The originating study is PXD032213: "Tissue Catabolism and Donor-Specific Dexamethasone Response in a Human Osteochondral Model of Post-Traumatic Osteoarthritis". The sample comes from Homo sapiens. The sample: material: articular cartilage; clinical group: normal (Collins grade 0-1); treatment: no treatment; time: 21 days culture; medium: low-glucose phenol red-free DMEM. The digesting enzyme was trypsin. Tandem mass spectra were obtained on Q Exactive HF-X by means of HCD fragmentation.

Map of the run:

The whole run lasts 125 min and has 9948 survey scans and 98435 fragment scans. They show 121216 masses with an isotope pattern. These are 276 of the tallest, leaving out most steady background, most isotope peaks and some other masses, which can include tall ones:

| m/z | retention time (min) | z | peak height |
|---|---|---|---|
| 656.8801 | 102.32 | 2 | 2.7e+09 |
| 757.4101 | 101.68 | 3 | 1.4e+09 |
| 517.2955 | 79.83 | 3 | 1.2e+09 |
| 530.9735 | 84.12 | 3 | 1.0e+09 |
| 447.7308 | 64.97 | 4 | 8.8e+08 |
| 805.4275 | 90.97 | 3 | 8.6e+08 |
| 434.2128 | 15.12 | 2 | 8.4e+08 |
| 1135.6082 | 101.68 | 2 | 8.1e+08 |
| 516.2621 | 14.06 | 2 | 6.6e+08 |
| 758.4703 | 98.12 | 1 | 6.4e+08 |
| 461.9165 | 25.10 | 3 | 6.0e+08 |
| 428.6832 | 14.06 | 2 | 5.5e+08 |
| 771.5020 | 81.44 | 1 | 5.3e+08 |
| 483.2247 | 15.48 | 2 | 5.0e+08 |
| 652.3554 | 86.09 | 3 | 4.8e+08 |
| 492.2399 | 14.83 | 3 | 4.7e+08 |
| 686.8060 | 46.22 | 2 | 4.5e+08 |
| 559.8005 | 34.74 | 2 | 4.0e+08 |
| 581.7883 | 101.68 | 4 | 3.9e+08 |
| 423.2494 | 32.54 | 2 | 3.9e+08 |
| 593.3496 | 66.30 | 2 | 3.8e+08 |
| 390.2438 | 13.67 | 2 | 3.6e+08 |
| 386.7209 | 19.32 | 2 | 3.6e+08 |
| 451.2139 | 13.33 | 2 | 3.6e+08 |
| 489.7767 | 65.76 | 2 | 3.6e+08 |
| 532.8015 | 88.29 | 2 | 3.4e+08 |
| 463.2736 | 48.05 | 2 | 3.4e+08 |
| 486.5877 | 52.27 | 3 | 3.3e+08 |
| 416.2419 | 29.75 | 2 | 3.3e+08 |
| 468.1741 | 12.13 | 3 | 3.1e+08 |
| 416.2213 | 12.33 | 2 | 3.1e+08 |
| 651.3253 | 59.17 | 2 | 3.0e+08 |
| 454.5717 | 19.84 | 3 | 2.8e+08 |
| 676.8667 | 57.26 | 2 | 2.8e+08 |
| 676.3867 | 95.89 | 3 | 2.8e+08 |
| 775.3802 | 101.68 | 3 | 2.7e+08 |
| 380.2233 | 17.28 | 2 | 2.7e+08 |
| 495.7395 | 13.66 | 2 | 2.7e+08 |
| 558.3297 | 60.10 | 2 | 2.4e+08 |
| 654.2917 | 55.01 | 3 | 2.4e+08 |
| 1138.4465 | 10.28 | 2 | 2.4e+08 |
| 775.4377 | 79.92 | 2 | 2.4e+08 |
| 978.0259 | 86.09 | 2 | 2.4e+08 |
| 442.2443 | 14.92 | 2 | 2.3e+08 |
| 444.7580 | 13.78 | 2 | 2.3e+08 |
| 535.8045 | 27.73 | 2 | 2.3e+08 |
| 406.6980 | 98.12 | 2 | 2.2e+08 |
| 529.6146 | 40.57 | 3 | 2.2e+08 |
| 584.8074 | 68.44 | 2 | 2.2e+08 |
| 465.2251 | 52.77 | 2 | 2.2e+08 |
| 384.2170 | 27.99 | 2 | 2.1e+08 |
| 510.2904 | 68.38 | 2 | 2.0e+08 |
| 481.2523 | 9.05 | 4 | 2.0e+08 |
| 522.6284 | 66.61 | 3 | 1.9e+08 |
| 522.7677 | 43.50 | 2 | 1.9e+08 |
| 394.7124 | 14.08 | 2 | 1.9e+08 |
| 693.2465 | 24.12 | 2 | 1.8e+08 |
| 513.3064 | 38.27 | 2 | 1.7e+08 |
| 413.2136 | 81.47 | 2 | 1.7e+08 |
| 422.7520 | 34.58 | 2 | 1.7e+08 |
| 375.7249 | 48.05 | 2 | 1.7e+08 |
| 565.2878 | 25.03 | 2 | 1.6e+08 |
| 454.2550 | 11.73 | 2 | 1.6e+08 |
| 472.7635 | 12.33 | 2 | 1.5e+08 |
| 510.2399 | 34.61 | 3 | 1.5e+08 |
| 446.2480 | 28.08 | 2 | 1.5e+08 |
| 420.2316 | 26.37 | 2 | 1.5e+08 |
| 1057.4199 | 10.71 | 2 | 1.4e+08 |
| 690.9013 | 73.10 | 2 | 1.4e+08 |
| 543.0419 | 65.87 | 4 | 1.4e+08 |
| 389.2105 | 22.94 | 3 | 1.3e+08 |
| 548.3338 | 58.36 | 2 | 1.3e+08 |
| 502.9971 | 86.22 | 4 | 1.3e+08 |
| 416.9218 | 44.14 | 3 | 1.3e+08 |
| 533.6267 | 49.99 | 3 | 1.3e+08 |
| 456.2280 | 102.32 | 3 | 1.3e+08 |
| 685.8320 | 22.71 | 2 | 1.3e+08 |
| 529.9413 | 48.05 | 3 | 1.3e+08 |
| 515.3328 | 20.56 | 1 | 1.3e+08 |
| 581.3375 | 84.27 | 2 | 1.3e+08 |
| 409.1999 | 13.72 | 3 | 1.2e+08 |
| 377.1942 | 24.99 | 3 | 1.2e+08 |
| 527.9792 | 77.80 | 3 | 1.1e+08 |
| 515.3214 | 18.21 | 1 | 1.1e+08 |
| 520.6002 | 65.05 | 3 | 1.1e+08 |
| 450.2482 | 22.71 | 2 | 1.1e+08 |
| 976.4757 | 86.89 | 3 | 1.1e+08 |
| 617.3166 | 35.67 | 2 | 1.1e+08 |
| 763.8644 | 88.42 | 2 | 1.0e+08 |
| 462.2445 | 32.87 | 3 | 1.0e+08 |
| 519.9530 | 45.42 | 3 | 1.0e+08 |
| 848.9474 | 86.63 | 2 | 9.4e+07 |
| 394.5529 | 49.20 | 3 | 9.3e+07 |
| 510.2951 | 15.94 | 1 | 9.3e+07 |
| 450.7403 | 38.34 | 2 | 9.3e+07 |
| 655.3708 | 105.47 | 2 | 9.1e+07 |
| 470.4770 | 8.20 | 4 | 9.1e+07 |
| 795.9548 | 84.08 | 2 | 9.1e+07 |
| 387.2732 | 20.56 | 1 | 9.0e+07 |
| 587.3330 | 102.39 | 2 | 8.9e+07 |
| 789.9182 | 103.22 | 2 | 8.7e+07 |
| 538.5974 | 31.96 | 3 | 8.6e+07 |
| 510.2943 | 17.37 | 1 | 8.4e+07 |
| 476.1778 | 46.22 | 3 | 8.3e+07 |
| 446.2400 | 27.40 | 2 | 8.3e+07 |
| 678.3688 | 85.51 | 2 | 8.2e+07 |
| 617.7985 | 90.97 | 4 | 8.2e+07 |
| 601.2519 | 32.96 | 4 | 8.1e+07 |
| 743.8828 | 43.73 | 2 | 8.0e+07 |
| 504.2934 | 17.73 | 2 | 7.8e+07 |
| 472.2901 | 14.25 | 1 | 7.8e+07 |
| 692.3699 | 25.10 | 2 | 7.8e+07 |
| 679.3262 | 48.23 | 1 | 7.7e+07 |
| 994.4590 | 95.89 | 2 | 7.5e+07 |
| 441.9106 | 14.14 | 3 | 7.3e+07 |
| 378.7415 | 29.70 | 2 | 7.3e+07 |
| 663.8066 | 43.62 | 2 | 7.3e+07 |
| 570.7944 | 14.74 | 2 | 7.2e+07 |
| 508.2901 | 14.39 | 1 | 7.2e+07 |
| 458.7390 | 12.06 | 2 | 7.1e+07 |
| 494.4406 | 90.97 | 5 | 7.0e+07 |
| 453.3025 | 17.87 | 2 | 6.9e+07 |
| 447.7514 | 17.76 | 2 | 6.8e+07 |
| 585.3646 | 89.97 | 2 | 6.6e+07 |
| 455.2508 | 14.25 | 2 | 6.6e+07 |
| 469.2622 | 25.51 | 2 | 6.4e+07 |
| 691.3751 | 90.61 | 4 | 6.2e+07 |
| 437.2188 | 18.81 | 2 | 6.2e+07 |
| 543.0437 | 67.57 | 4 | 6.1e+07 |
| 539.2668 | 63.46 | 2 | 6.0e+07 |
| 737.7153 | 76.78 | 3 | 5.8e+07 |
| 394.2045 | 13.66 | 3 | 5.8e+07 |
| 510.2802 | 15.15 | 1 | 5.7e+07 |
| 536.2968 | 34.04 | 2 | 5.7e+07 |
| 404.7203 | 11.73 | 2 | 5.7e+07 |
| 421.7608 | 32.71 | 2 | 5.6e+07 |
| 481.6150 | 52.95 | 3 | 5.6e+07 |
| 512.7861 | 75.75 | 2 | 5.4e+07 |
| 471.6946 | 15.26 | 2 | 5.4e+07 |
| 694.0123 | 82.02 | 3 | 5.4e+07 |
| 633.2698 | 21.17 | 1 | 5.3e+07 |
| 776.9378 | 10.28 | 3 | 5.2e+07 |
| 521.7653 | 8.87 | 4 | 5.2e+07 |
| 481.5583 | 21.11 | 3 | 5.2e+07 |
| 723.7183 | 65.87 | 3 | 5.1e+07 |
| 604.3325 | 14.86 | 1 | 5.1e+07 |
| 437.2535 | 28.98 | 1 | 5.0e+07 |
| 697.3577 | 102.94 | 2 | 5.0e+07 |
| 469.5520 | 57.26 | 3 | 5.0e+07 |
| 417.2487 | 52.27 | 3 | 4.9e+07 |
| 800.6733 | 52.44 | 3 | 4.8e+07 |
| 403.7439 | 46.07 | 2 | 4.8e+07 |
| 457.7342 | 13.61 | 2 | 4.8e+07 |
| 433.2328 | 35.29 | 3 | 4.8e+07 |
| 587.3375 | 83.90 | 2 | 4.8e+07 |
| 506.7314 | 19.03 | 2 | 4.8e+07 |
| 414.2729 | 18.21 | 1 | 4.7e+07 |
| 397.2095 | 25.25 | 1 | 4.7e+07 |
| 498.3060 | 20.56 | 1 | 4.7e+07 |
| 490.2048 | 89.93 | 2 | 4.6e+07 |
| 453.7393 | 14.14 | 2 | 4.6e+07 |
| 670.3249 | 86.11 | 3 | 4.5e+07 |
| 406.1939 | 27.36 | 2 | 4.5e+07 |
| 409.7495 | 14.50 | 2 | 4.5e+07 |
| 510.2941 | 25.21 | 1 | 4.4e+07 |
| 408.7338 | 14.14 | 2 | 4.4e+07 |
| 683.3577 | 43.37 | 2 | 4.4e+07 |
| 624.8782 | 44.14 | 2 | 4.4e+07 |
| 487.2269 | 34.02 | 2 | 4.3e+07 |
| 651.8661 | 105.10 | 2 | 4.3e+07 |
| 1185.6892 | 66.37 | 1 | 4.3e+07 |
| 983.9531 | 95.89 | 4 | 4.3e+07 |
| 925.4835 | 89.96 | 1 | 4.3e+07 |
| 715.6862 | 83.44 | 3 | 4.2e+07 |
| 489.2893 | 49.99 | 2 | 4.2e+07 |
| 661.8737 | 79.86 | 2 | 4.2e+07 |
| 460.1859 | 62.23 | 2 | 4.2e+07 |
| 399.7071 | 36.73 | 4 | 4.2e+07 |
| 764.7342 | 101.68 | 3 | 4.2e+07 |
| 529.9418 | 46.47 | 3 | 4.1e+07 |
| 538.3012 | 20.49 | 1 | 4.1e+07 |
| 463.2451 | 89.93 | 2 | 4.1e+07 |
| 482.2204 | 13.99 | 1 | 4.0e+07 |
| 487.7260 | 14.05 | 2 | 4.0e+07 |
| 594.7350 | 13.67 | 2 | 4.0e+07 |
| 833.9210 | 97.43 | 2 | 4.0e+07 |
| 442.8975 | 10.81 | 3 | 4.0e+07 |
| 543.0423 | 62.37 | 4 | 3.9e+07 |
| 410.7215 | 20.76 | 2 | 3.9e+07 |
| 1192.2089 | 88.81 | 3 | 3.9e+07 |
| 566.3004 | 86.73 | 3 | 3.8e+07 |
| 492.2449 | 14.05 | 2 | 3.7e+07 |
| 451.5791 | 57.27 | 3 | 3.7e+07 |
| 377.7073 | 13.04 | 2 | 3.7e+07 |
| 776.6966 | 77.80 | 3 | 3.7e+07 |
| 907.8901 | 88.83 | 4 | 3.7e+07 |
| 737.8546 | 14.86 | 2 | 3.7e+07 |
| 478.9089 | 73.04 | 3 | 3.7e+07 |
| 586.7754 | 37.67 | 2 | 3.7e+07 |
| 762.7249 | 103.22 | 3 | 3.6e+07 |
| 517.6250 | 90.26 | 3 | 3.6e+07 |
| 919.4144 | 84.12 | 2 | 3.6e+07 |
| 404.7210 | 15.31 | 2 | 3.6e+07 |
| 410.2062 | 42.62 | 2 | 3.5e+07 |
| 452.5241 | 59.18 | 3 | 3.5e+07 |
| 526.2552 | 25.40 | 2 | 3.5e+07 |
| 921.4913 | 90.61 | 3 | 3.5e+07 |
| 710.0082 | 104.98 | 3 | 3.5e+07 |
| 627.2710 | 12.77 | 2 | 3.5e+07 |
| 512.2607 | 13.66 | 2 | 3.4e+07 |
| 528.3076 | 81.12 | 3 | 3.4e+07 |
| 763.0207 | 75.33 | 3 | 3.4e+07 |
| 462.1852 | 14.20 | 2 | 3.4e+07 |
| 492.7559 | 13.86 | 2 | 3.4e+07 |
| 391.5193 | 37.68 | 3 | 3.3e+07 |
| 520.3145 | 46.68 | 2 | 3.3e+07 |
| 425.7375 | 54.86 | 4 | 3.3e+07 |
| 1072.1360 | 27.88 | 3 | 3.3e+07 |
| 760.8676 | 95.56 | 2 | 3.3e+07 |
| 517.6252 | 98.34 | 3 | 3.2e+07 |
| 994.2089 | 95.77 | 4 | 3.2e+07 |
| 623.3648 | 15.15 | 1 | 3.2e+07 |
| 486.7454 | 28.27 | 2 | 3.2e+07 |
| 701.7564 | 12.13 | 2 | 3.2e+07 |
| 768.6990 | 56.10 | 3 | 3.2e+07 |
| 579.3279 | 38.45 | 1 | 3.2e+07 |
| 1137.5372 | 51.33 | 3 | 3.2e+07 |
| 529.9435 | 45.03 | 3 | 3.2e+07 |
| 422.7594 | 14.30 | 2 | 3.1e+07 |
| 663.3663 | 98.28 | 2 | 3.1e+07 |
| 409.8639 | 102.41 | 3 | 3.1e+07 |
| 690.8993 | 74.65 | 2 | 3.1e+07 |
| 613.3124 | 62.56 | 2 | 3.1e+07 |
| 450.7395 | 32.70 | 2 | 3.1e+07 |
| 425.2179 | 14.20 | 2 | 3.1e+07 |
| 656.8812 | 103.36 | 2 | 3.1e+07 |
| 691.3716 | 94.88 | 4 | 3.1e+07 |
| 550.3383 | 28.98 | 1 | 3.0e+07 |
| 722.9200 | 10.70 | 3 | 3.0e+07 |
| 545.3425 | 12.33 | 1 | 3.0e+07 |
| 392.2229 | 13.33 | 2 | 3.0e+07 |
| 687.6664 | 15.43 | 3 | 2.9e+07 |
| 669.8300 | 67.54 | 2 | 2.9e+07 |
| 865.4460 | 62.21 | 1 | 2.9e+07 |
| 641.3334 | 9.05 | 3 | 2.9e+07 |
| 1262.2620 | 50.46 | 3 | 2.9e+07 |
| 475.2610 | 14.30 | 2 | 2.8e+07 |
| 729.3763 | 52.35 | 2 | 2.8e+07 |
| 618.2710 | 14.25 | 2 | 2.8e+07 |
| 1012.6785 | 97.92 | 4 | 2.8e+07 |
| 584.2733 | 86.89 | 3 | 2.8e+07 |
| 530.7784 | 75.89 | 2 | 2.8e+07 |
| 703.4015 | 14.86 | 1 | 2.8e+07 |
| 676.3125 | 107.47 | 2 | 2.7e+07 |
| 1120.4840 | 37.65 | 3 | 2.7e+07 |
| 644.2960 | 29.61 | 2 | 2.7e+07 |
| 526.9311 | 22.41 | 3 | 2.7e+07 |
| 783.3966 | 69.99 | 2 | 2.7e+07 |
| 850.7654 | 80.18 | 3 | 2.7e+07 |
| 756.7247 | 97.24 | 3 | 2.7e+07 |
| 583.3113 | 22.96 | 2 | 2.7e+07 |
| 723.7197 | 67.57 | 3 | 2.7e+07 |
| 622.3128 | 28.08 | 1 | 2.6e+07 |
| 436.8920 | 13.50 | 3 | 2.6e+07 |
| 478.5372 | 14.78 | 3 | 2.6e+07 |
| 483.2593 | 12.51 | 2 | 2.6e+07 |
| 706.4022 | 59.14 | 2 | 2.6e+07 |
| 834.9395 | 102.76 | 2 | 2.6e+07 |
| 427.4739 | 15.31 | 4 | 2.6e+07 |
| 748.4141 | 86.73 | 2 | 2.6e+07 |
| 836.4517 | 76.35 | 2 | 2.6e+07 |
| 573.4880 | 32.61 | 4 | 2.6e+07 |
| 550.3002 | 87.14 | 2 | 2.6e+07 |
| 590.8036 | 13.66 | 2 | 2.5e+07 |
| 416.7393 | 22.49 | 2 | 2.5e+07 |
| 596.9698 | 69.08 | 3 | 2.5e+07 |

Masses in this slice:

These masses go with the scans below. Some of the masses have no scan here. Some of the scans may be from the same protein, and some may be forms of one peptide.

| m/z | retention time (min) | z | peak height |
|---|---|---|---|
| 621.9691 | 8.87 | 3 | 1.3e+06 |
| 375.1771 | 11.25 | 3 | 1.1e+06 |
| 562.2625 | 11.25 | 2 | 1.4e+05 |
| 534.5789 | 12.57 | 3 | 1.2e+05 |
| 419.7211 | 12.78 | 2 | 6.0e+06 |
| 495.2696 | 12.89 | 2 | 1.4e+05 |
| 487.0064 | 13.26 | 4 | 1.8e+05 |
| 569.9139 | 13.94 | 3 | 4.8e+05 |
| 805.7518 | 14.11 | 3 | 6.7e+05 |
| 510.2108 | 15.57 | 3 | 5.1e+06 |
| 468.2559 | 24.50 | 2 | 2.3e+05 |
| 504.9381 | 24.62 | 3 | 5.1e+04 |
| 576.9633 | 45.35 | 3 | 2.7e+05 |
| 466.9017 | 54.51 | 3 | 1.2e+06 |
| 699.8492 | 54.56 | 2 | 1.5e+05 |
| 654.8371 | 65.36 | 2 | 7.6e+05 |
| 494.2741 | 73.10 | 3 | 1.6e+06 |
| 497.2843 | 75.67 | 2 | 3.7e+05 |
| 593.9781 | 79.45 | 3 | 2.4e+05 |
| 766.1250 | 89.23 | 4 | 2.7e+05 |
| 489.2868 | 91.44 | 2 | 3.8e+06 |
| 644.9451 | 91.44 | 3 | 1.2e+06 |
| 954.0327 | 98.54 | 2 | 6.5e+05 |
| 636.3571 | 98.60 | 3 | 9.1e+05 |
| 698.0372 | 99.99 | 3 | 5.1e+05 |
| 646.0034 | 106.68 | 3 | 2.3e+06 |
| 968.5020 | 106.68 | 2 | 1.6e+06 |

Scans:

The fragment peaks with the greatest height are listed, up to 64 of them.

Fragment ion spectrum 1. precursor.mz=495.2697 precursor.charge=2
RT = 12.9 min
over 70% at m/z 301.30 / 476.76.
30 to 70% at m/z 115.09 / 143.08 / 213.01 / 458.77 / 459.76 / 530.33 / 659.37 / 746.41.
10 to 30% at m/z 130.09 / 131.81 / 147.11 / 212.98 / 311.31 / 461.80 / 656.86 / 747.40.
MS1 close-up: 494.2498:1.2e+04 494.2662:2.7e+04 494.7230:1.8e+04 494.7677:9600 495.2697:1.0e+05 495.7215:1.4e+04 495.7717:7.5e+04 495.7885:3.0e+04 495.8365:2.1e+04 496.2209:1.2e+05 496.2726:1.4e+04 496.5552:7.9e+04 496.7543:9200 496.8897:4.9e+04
Call: AATSEGVQVK, 0.99
From: Methyl-CpG-binding protein 2 (MECP2, P51608)
Peak labels: [(147.11, "y1"), (530.33, "y5"), (659.37, "y6"), (746.41, "y7"), (459.76, "y9²⁺"), (143.08, "b2"), (130.09, "y1-NH3"), (115.09, "a2")]

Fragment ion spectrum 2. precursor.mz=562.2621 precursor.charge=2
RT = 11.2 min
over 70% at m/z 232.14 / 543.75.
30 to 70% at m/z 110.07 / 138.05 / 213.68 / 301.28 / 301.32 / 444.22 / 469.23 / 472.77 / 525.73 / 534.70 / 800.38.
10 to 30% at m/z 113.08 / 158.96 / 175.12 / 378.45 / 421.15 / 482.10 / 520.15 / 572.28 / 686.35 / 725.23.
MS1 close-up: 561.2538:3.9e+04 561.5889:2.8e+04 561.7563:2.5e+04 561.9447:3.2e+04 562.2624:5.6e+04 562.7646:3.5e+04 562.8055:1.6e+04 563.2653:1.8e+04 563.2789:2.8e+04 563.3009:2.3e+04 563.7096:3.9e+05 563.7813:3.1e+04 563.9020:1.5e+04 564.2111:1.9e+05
Call: EGHDLQPDGR, 0.99
From: Matrilin-4 (MATN4, O95460)
Peak labels: [(175.12, "y1"), (232.14, "y2"), (444.22, "y4"), (572.28, "y5"), (800.38, "y7"), (469.23, "y8²⁺"), (421.15, "b4-H2O"), (110.07, "immonium H")]

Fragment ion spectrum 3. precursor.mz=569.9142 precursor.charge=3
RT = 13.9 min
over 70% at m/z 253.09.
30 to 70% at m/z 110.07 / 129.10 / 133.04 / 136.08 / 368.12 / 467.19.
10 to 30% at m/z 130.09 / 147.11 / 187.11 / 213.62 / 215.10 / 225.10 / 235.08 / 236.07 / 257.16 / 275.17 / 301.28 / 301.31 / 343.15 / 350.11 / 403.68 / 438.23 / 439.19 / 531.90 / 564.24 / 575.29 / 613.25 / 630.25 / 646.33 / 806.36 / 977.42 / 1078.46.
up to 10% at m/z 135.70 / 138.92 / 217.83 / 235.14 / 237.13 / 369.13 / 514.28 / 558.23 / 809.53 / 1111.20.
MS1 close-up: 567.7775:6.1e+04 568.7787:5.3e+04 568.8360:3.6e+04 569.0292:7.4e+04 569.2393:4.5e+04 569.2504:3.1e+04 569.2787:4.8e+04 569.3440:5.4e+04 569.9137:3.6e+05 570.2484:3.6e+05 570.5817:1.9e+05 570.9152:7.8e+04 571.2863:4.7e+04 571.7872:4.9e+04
Call: DHDVYTGNC(cam)AHYQK, 0.99
From: Angiopoietin-related protein 2 (ANGPTL2, Q9UKU9)
Peak labels: [(147.11, "y1"), (275.17, "y2"), (438.23, "y3"), (575.29, "y4"), (646.33, "y5"), (806.36, "y6"), (403.68, "y6²⁺"), (977.42, "y8"), (1078.46, "y9"), (253.09, "b2"), (368.12, "b3"), (467.19, "b4"), (630.25, "b5"), (129.10, "y1-H2O"), (130.09, "y1-NH3"), (257.16, "y2-H2O"), (235.08, "b2-H2O"), (350.11, "b3-H2O"), (225.10, "a2"), (439.19, "a4"), (564.24, "precursor-NH3³⁺"), (187.11, "internal DV-CO"), (215.10, "internal DV"), (110.07, "immonium H"), (133.04, "immonium C(cam)"), (136.08, "immonium Y")]

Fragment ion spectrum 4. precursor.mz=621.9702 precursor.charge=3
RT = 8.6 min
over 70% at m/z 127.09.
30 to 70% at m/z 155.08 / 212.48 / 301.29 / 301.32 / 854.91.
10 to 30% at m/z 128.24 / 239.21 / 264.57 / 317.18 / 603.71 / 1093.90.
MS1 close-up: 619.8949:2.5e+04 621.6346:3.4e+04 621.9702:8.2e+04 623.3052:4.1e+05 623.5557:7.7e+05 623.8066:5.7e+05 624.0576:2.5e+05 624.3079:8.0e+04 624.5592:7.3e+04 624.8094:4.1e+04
Call: GPMYDDPTLPEGWTRK selected as M+1, 0.30
From: Methyl-CpG-binding protein 2 (MECP2, P51608), if the peptide is right
Peak labels: [(854.91, "y14²⁺"), (155.08, "b2"), (127.09, "a2")]

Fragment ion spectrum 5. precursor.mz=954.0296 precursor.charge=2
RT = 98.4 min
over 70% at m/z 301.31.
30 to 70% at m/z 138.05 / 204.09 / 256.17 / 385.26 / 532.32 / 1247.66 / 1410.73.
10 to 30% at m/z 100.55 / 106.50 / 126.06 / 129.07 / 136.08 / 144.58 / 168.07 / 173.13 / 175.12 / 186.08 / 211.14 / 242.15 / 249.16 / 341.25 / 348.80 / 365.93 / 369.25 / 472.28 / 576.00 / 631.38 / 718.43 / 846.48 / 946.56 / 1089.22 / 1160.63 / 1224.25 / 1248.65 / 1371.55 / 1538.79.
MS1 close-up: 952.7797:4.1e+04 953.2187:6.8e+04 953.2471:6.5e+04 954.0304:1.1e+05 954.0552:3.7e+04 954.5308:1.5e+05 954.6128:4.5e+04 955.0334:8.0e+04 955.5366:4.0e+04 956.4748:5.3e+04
Call: VGVIQYSSQVQSVFPLR, 0.99
From: Matrilin-4 (MATN4, O95460)
Peak labels: [(175.12, "y1"), (385.26, "y3"), (532.32, "y4"), (631.38, "y5"), (718.43, "y6"), (846.48, "y7"), (1160.63, "y10"), (1247.66, "y11"), (1410.73, "y12"), (1538.79, "y13"), (256.17, "b3"), (369.25, "b4"), (341.25, "a4"), (211.14, "internal PL"), (242.15, "internal IQ"), (136.08, "immonium Y")]

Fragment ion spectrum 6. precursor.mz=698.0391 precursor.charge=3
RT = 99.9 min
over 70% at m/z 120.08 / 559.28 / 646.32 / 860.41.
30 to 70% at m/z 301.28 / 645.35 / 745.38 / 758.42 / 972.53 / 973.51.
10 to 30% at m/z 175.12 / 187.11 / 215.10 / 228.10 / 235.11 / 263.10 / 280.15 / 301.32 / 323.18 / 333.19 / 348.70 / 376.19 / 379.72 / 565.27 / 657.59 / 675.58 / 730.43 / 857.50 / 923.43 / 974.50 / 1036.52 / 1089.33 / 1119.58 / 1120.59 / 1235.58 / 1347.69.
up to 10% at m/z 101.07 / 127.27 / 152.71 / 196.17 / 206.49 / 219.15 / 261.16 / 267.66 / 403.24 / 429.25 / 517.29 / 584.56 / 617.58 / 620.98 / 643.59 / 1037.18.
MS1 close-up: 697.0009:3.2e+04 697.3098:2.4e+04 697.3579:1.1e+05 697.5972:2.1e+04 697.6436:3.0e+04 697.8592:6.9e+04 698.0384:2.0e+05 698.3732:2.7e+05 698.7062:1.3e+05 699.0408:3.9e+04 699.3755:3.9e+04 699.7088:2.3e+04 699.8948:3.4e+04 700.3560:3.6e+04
Call: RFVNQIVDFLDVSPEGTR, 0.99
From: Matrilin-4 (MATN4, O95460)
Peak labels: [(175.12, "y1"), (333.19, "y3"), (559.28, "y5"), (280.15, "y5²⁺"), (646.32, "y6"), (745.38, "y7"), (860.41, "y8"), (1235.58, "y11"), (403.24, "b3"), (517.29, "b4"), (645.35, "b5"), (323.18, "b5²⁺"), (758.42, "b6"), (379.72, "b6²⁺"), (857.50, "b7"), (429.25, "b7²⁺"), (972.53, "b8"), (1119.58, "b9"), (1347.69, "b11"), (187.11, "internal VS"), (215.10, "internal VD"), (235.11, "internal DF-CO"), (261.16, "internal FL"), (263.10, "internal DF"), (376.19, "internal DFL"), (101.07, "immonium Q"), (120.08, "immonium F")]

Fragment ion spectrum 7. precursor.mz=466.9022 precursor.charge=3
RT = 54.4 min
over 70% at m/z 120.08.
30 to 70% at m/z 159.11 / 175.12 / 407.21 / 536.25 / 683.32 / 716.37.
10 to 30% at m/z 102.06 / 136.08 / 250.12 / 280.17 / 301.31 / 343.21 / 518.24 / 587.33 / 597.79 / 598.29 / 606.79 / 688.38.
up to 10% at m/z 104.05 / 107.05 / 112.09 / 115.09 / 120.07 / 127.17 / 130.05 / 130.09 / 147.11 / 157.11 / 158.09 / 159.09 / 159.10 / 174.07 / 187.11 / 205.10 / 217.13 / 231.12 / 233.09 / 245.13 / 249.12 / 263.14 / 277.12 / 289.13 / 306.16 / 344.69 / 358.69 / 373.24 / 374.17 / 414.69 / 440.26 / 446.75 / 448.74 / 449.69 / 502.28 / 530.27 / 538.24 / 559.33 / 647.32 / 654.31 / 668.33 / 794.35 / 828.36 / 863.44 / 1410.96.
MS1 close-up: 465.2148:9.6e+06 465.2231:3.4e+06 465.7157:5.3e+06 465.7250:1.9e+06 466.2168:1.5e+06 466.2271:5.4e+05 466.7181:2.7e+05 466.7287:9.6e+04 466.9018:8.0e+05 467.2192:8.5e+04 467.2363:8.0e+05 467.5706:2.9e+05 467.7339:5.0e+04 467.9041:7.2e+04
Call: SVRPFEFETMR, 0.99
From: Matrilin-4 (MATN4, O95460)
Peak labels: [(175.12, "y1"), (306.16, "y2"), (407.21, "y3"), (536.25, "y4"), (683.32, "y5"), (606.79, "y9²⁺"), (187.11, "b2"), (343.21, "b3"), (440.26, "b4"), (587.33, "b5"), (716.37, "b6"), (358.69, "b6²⁺"), (863.44, "b7"), (157.11, "y1-H2O"), (158.09, "y1-NH3"), (289.13, "y2-NH3"), (518.24, "y4-H2O"), (794.35, "y6-H2O"), (597.79, "y9-H2O²⁺"), (598.29, "y9-NH3²⁺"), (647.32, "y10-H2O²⁺"), (159.11, "a2"), (559.33, "a5"), (688.38, "a6"), (217.13, "internal PF-CO"), (245.13, "internal PF"), (249.12, "internal FE-CO"), (277.12, "internal FE"), (374.17, "internal PFE"), (530.27, "internal RPFE"), (102.06, "immonium E"), (104.05, "immonium M"), (112.09, "immonium R-NH3"), (120.08, "immonium F")]

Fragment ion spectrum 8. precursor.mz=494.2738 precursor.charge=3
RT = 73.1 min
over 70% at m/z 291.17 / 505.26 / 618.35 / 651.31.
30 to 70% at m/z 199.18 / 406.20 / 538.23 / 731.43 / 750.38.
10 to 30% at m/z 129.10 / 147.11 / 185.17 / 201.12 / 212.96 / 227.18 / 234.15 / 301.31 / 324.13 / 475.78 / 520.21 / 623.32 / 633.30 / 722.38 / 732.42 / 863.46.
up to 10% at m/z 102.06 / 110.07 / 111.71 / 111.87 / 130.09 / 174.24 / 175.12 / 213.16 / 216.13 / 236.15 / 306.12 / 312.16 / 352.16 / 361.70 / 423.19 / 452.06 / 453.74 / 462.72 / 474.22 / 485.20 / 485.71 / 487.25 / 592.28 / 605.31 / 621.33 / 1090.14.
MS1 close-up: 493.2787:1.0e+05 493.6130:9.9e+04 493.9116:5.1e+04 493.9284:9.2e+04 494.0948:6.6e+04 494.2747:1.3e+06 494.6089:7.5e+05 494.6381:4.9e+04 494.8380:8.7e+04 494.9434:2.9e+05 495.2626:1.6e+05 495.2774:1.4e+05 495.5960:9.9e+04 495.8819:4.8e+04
Call: EGHVDLVLLVDGSK, 0.99
From: Matrilin-4 (MATN4, O95460)
Peak labels: [(147.11, "y1"), (234.15, "y2"), (291.17, "y3"), (406.20, "y4"), (505.26, "y5"), (618.35, "y6"), (731.43, "y7"), (324.13, "b3"), (423.19, "b4"), (538.23, "b5"), (651.31, "b6"), (750.38, "b7"), (863.46, "b8"), (129.10, "y1-H2O"), (130.09, "y1-NH3"), (216.13, "y2-H2O"), (487.25, "y5-H2O"), (306.12, "b3-H2O"), (520.21, "b5-H2O"), (633.30, "b6-H2O"), (102.06, "a1"), (623.32, "a6"), (722.38, "a7"), (185.17, "internal LV-CO"), (199.18, "internal LL-CO"), (213.16, "internal LV"), (227.18, "internal LL"), (352.16, "internal HVD"), (110.07, "immonium H")]

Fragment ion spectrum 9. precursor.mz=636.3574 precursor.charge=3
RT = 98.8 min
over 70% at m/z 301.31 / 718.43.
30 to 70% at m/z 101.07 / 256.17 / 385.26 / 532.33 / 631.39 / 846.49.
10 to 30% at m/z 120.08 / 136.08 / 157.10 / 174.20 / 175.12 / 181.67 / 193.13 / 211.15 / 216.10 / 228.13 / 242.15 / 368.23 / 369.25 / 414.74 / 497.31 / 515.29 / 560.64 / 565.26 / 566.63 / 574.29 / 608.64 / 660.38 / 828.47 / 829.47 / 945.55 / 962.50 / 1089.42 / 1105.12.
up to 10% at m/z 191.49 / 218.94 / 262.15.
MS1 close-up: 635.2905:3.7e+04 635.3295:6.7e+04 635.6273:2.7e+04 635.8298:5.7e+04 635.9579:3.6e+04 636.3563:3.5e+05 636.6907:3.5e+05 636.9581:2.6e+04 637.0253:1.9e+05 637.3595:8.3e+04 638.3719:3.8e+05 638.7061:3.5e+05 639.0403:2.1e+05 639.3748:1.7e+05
The same neutral mass as scan 5, in a different charge state and at about the same time. Shared peaks include scan 5's b3, b4, y1, y3, y4, y5, y6 and y7.
Call: VGVIQYSSQVQSVFPLR, 0.99
From: Matrilin-4 (MATN4, O95460)
Peak labels: [(175.12, "y1"), (385.26, "y3"), (193.13, "y3²⁺"), (532.33, "y4"), (631.39, "y5"), (718.43, "y6"), (846.49, "y7"), (945.55, "y8"), (157.10, "b2"), (256.17, "b3"), (369.25, "b4"), (497.31, "b5"), (660.38, "b6"), (962.50, "b9"), (368.23, "y3-NH3"), (515.29, "y4-NH3"), (828.47, "y7-H2O"), (829.47, "y7-NH3"), (414.74, "y7-H2O²⁺"), (211.15, "internal PL"), (216.10, "internal SQ"), (228.13, "internal QV"), (242.15, "internal IQ"), (101.07, "immonium Q"), (120.08, "immonium F"), (136.08, "immonium Y")]

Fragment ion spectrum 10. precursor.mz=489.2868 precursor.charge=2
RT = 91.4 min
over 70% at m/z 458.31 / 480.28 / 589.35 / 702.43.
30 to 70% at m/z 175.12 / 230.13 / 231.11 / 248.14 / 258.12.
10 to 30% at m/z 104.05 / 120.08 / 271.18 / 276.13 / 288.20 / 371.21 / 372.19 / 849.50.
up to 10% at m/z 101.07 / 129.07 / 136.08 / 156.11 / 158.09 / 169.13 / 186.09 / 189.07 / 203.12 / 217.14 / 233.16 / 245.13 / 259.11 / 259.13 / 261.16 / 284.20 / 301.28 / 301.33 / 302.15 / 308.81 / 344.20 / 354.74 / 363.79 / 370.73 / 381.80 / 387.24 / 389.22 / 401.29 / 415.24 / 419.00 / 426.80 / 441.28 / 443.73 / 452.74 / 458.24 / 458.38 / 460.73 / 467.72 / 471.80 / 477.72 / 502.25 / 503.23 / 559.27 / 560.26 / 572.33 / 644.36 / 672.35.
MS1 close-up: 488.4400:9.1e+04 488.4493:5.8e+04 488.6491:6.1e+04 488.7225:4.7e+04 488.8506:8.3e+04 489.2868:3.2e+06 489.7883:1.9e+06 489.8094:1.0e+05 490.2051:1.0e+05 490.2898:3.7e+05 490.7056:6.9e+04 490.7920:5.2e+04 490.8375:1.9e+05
Call: QFLMGLLR, 0.99
From: Matrilin-4 (MATN4, O95460)
Peak labels: [(175.12, "y1"), (288.20, "y2"), (401.29, "y3"), (458.31, "y4"), (589.35, "y5"), (702.43, "y6"), (849.50, "y7"), (276.13, "b2"), (389.22, "b3"), (158.09, "y1-NH3"), (271.18, "y2-NH3"), (441.28, "y4-NH3"), (572.33, "y5-NH3"), (258.12, "b2-H2O"), (259.11, "b2-NH3"), (371.21, "b3-H2O"), (372.19, "b3-NH3"), (502.25, "b4-H2O"), (503.23, "b4-NH3"), (559.27, "b5-H2O"), (560.26, "b5-NH3"), (672.35, "b6-H2O"), (101.07, "a1"), (248.14, "a2"), (480.28, "precursor-H2O²⁺"), (189.07, "internal MG"), (217.14, "internal LM-CO"), (245.13, "internal LM"), (284.20, "internal GLL"), (302.15, "internal LMG"), (415.24, "internal LMGL"), (104.05, "immonium M"), (120.08, "immonium F")]

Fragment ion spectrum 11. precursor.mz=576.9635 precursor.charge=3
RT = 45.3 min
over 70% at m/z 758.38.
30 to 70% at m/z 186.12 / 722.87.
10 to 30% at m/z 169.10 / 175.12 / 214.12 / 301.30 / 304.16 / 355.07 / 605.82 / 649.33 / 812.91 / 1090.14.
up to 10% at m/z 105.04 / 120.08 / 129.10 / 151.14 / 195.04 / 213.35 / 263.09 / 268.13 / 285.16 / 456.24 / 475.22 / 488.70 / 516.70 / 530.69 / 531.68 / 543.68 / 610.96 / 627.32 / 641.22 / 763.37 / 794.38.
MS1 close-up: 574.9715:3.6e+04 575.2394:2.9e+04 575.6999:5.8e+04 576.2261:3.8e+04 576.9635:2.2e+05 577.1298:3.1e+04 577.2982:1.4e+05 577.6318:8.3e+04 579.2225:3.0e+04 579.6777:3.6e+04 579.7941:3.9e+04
Call: NVAFSVAEGARPPEER, 0.99
From: Matrilin-4 (MATN4, O95460)
Peak labels: [(175.12, "y1"), (304.16, "y2"), (627.32, "y5"), (456.24, "y8²⁺"), (605.82, "y11²⁺"), (649.33, "y12²⁺"), (722.87, "y13²⁺"), (758.38, "y14²⁺"), (214.12, "b2"), (285.16, "b3"), (268.13, "b3-NH3"), (186.12, "a2"), (120.08, "immonium F")]

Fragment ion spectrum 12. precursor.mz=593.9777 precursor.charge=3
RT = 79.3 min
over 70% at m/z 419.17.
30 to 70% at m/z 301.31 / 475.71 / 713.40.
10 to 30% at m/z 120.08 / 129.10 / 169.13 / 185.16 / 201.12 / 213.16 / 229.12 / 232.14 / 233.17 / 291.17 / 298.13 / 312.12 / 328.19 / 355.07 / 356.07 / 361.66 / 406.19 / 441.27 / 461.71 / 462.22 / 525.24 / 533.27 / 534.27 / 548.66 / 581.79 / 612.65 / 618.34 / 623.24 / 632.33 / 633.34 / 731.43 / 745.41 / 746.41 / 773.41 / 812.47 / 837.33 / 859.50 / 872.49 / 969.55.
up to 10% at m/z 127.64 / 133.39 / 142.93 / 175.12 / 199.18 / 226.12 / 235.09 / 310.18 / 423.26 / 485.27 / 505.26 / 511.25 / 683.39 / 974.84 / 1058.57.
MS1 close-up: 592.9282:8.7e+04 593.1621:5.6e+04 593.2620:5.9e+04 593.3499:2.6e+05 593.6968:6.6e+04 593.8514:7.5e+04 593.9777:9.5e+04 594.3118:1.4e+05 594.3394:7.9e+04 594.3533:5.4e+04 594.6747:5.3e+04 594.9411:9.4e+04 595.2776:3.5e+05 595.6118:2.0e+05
Compared with scan 8, this peptide measures about 299.11 Da heavier. The peaks in common include that scan's y3, y4, y5, y6 and y7. Moved by the same mass: that scan's b3 to 623.24 (b5 here), b5 to 837.33 (b7 here).
Call: C(pyrocam)REGHVDLVLLVDGSK, 0.70
From: Matrilin-4 (MATN4, O95460), if the peptide is right
Peak labels: [(291.17, "y3"), (406.19, "y4"), (505.26, "y5"), (618.34, "y6"), (731.43, "y7"), (623.24, "b5"), (312.12, "b5²⁺"), (361.66, "b6²⁺"), (837.33, "b7"), (419.17, "b7²⁺"), (475.71, "b8²⁺"), (525.24, "b9²⁺"), (581.79, "b10²⁺"), (129.10, "y1-H2O"), (328.19, "internal VDL"), (441.27, "internal DLVL")]

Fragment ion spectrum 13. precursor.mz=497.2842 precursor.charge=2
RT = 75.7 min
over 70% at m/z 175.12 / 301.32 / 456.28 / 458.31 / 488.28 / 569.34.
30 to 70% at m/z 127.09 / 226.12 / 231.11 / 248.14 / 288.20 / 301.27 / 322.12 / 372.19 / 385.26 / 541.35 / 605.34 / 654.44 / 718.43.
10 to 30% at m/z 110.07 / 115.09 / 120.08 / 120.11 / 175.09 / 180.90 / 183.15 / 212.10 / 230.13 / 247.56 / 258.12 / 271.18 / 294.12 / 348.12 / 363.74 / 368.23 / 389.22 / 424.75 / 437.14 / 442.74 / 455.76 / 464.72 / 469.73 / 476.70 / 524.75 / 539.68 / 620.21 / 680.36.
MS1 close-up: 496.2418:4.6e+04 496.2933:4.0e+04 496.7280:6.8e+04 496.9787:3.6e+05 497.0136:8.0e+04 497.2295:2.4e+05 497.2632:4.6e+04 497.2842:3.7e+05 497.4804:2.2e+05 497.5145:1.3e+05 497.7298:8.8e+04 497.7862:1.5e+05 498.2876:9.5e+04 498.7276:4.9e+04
Relative to scan 10, this peptide measures about 15.99 Da heavier. Shared peaks include scan 10's b3, y1, y2 and y4. Shifted by that mass: scan 10's y5 to 605.34, y6 to 718.43.
Call: QFLM(ox)GLLR, 0.99
From: Matrilin-4 (MATN4, O95460)
Peak labels: [(175.12, "y1"), (288.20, "y2"), (458.31, "y4"), (605.34, "y5"), (718.43, "y6"), (389.22, "b3"), (271.18, "y2-NH3"), (541.35, "y5-CH4SO"), (258.12, "b2-H2O"), (372.19, "b3-NH3"), (248.14, "a2"), (488.28, "precursor-H2O²⁺"), (120.08, "immonium F")]

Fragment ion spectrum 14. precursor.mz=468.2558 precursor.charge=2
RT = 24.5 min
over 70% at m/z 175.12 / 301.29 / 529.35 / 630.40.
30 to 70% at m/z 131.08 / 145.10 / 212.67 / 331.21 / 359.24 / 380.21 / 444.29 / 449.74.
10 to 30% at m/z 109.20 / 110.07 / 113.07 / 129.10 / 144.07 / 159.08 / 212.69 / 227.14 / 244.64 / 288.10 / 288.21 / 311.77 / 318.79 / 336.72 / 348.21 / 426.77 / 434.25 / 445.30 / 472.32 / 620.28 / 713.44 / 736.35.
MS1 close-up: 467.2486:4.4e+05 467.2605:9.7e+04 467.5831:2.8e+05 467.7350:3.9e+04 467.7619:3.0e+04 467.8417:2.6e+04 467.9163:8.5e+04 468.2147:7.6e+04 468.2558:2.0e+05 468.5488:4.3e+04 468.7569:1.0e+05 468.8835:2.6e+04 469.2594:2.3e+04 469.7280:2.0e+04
Call: GTM(ox)TGLALR, 0.99
From: Matrilin-4 (MATN4, O95460)
Peak labels: [(175.12, "y1"), (288.21, "y2"), (359.24, "y3"), (472.32, "y4"), (529.35, "y5"), (630.40, "y6"), (159.08, "b2"), (380.21, "y7-H2O²⁺"), (288.10, "b3-H2O"), (131.08, "a2")]

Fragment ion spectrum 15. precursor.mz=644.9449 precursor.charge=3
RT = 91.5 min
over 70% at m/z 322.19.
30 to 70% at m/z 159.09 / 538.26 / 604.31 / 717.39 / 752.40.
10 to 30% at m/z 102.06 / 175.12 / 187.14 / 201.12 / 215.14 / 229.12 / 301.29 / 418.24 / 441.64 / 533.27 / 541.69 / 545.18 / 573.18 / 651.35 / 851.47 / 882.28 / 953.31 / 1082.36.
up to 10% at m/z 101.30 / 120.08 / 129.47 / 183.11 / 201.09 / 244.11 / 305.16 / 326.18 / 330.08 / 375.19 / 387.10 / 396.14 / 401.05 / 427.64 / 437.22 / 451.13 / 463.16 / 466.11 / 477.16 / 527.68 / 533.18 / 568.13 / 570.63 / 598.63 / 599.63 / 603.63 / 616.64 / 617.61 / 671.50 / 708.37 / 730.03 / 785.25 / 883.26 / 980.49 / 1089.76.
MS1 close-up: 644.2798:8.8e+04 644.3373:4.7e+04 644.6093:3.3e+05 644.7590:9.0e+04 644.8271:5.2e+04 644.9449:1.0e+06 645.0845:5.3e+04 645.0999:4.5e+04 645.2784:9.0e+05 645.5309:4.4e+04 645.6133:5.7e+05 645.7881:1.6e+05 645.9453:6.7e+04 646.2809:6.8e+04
Call: no reliable match

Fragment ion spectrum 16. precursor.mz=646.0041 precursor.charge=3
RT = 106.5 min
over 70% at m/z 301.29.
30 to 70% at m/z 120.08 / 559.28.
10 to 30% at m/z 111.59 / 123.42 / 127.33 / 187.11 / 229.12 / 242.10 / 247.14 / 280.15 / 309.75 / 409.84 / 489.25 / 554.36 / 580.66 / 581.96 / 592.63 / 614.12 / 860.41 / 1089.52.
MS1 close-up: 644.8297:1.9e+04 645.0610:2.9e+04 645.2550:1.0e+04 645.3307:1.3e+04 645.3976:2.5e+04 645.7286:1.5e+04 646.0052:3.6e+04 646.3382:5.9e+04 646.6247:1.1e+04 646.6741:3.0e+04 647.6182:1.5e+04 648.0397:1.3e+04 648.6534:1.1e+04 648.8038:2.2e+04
Relative to scan 6, the neutral mass is about 156.10 Da lighter. Shared peaks include that scan's y5, y5²⁺ and y8. Shifted by that mass: that scan's b3 to 247.14 (b2 here), b5 to 489.25 (b4 here).
Call: FVNQIVDFLDVSPEGTR, 0.90
From: Matrilin-4 (MATN4, O95460)
Peak labels: [(559.28, "y5"), (280.15, "y5²⁺"), (860.41, "y8"), (247.14, "b2"), (489.25, "b4"), (120.08, "immonium F")]

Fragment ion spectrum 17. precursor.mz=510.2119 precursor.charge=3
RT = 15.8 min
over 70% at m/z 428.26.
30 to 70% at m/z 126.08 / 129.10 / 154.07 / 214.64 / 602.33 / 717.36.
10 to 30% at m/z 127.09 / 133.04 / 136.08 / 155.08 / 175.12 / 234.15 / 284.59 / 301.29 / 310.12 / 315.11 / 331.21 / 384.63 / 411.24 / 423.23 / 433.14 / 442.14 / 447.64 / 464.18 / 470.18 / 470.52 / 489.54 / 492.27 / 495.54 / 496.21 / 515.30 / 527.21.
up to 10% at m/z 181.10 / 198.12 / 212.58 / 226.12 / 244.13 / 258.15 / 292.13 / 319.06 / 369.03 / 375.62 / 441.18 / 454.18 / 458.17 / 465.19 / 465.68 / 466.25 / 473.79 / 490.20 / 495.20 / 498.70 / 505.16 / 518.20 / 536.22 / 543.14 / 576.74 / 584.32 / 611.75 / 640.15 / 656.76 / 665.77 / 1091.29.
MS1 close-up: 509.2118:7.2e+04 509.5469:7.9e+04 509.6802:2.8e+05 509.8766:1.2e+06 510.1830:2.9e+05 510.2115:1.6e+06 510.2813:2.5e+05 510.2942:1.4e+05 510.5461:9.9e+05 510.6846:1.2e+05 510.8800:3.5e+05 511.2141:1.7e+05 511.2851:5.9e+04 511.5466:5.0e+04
Call: not identified

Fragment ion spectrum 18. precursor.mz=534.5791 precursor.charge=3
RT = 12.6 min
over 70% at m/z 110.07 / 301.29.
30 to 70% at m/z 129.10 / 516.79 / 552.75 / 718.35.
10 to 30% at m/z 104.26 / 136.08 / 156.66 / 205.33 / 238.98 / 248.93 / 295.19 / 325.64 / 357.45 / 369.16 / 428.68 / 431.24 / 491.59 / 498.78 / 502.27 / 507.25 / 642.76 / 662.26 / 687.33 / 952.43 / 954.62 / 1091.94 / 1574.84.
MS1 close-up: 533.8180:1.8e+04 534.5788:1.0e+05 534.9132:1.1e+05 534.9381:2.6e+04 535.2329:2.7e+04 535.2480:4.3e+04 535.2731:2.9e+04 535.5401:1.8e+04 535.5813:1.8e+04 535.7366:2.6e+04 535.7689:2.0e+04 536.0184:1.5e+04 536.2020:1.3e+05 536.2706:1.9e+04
Call: HM(ox)VEHSFSEAQGAR, 0.90
From: Matrilin-4 (MATN4, O95460)
Peak labels: [(431.24, "y4"), (502.27, "y5"), (718.35, "y7"), (325.64, "b5²⁺"), (369.16, "b6²⁺"), (110.07, "immonium H")]

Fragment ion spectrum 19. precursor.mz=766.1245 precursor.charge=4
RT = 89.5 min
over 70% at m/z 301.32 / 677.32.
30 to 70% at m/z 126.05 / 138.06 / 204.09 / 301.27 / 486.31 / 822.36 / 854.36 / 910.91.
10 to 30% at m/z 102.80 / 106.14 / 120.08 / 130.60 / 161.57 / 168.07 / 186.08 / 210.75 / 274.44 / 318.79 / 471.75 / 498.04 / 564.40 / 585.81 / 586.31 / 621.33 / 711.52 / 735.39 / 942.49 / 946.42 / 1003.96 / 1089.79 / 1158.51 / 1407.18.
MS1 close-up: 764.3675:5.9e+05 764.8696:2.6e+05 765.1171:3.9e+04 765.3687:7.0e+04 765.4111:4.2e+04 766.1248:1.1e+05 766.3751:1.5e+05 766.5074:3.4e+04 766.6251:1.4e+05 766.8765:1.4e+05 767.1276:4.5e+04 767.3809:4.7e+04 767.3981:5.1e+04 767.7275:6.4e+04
Call: KHEFLTSVLDALSTDM(ox)VHAASDPSSSSGR, 0.90
From: SPARC-related modular calcium-binding protein 2 (SMOC2, Q9H3U7)
Peak labels: [(677.32, "y7"), (1158.51, "y12"), (854.36, "y17²⁺"), (910.91, "y18²⁺"), (946.42, "y19²⁺"), (1003.96, "y20²⁺"), (942.49, "b8"), (471.75, "b8²⁺"), (585.81, "b10²⁺"), (621.33, "b11²⁺"), (1407.18, "b27-NH3²⁺"), (120.08, "immonium F"), (586.31, "b10²⁺ iso1")]

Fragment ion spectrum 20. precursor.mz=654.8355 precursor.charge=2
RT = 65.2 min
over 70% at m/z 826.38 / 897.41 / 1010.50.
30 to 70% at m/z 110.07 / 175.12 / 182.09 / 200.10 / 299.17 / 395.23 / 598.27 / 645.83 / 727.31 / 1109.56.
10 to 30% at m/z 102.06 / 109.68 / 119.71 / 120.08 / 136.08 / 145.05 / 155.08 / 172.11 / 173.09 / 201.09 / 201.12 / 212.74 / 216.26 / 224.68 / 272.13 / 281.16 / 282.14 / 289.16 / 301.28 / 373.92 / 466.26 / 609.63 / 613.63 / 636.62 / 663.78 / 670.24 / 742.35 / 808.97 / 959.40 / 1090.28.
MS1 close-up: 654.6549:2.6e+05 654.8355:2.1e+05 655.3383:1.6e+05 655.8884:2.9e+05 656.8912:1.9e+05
Call: QAVLAVEYMER, 0.99
From: Matrilin-4 (MATN4, O95460)
Peak labels: [(175.12, "y1"), (598.27, "y4"), (727.31, "y5"), (826.38, "y6"), (897.41, "y7"), (1010.50, "y8"), (1109.56, "y9"), (200.10, "b2"), (299.17, "b3"), (182.09, "b2-H2O"), (281.16, "b3-H2O"), (282.14, "b3-NH3"), (395.23, "b4-NH3"), (466.26, "b5-NH3"), (172.11, "a2"), (645.83, "precursor-H2O²⁺"), (102.06, "immonium E"), (136.08, "immonium Y")]

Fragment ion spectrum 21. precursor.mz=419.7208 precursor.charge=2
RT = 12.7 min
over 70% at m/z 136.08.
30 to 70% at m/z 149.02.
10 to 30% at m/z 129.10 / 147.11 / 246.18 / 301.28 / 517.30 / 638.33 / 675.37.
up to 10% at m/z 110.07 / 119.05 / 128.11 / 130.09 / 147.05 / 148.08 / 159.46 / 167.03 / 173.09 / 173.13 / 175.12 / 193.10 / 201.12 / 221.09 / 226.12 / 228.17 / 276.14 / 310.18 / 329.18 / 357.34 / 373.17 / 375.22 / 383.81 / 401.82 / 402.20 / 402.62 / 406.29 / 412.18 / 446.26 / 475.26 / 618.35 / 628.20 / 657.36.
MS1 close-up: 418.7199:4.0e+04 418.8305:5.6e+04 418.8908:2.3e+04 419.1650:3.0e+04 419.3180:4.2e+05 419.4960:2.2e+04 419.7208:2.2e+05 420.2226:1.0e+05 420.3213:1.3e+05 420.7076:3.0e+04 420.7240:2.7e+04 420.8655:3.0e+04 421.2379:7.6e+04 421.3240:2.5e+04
Call: YGTAAEVK, 0.99
From: Matrilin-4 (MATN4, O95460)
Peak labels: [(147.11, "y1"), (246.18, "y2"), (375.22, "y3"), (446.26, "y4"), (517.30, "y5"), (618.35, "y6"), (675.37, "y7"), (221.09, "b2"), (129.10, "y1-H2O"), (130.09, "y1-NH3"), (228.17, "y2-H2O"), (657.36, "y7-H2O"), (329.18, "y7-H2O²⁺"), (193.10, "a2"), (173.09, "internal TA"), (373.17, "internal TAAE"), (136.08, "immonium Y")]

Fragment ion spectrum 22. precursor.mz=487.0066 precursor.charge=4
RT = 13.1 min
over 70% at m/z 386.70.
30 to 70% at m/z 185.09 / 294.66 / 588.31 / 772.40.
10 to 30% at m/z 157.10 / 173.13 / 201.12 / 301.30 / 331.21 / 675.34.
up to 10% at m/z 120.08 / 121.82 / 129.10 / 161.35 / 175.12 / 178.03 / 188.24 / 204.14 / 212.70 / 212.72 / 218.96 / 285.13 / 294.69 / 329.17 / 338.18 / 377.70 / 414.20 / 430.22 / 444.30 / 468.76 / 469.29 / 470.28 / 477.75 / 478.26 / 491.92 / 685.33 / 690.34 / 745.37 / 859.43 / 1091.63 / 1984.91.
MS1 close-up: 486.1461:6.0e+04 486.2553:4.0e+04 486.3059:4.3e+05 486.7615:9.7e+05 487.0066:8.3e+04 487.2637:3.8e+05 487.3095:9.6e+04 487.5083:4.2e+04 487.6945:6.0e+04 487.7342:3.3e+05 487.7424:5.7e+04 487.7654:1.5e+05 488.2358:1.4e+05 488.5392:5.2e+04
Call: LAIQEMVSLTSPSAPASSR, 0.85
From: Liprin-alpha-3 (PPFIA3, O75145)
Peak labels: [(175.12, "y1"), (588.31, "y6"), (294.66, "y6²⁺"), (675.34, "y7"), (338.18, "y7²⁺"), (772.40, "y8"), (386.70, "y8²⁺"), (859.43, "y9"), (430.22, "y9²⁺"), (329.17, "y7-H2O²⁺"), (377.70, "y8-H2O²⁺"), (157.10, "internal SP-CO"), (173.13, "internal SL-CO"), (185.09, "internal SP"), (201.12, "internal SL")]

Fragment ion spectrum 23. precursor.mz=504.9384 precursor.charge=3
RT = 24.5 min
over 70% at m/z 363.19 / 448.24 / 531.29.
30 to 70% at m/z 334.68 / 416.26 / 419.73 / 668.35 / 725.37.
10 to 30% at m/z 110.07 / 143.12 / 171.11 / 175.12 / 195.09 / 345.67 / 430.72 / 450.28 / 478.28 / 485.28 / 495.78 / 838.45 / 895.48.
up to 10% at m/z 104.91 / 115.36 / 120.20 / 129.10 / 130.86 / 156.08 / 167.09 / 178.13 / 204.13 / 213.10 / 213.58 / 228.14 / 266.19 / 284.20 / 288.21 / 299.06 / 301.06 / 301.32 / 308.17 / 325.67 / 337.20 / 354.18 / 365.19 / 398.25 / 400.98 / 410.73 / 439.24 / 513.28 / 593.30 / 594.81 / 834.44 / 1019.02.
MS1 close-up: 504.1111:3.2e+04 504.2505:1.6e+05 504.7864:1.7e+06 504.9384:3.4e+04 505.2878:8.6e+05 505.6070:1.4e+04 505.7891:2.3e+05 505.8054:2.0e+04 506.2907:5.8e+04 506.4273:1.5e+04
Call: unknown

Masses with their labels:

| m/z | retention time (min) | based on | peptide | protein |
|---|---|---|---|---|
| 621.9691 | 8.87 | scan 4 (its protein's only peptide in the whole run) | GPMYDDPTLPEGWTRK selected as M+1 (only a guess) | MECP2, if the peptide is right (rests on one peptide) |
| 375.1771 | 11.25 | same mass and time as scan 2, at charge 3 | EGHDLQPDGR | MATN4 |
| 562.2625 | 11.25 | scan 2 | EGHDLQPDGR | MATN4 |
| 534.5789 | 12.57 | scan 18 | HM(ox)VEHSFSEAQGAR | MATN4 |
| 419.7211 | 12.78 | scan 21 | YGTAAEVK | MATN4 |
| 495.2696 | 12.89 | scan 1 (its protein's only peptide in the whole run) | AATSEGVQVK | MECP2 (rests on one peptide) |
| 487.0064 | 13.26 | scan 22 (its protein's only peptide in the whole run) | LAIQEMVSLTSPSAPASSR | PPFIA3 (rests on one peptide) |
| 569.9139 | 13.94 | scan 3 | DHDVYTGNC(cam)AHYQK | ANGPTL2 |
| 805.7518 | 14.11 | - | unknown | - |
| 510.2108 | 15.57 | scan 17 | unknown | - |
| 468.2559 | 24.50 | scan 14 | GTM(ox)TGLALR | MATN4 |
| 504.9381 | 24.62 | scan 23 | unknown | - |
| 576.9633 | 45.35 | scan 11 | NVAFSVAEGARPPEER | MATN4 |
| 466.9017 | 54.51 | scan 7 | SVRPFEFETMR | MATN4 |
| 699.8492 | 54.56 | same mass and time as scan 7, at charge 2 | SVRPFEFETMR | MATN4 |
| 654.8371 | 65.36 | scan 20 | QAVLAVEYMER | MATN4 |
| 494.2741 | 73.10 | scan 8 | EGHVDLVLLVDGSK | MATN4 |
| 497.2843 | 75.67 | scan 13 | QFLM(ox)GLLR | MATN4 |
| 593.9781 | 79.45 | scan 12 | C(pyrocam)REGHVDLVLLVDGSK (uncertain) | MATN4, if the peptide is right |
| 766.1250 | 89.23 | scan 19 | KHEFLTSVLDALSTDM(ox)VHAASDPSSSSGR | SMOC2 |
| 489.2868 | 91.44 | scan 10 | QFLMGLLR | MATN4 |
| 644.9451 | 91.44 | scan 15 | unknown | - |
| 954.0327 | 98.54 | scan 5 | VGVIQYSSQVQSVFPLR | MATN4 |
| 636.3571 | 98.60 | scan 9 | VGVIQYSSQVQSVFPLR | MATN4 |
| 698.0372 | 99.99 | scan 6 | RFVNQIVDFLDVSPEGTR | MATN4 |
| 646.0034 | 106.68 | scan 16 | FVNQIVDFLDVSPEGTR | MATN4 |
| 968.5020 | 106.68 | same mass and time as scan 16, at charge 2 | FVNQIVDFLDVSPEGTR | MATN4 |

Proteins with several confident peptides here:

- Scans 2, 5, 6, 7, 8, 9, 10, 11, 13, 14, 16, 18, 20 and 21: 12 peptides of Matrilin-4 (MATN4, O95460). These scans cover residues 44-62, 73-89, 122-137, 325-334, 382-395, 407-424 and 443-484 of its 622 residues. Scan 12 may belong here too.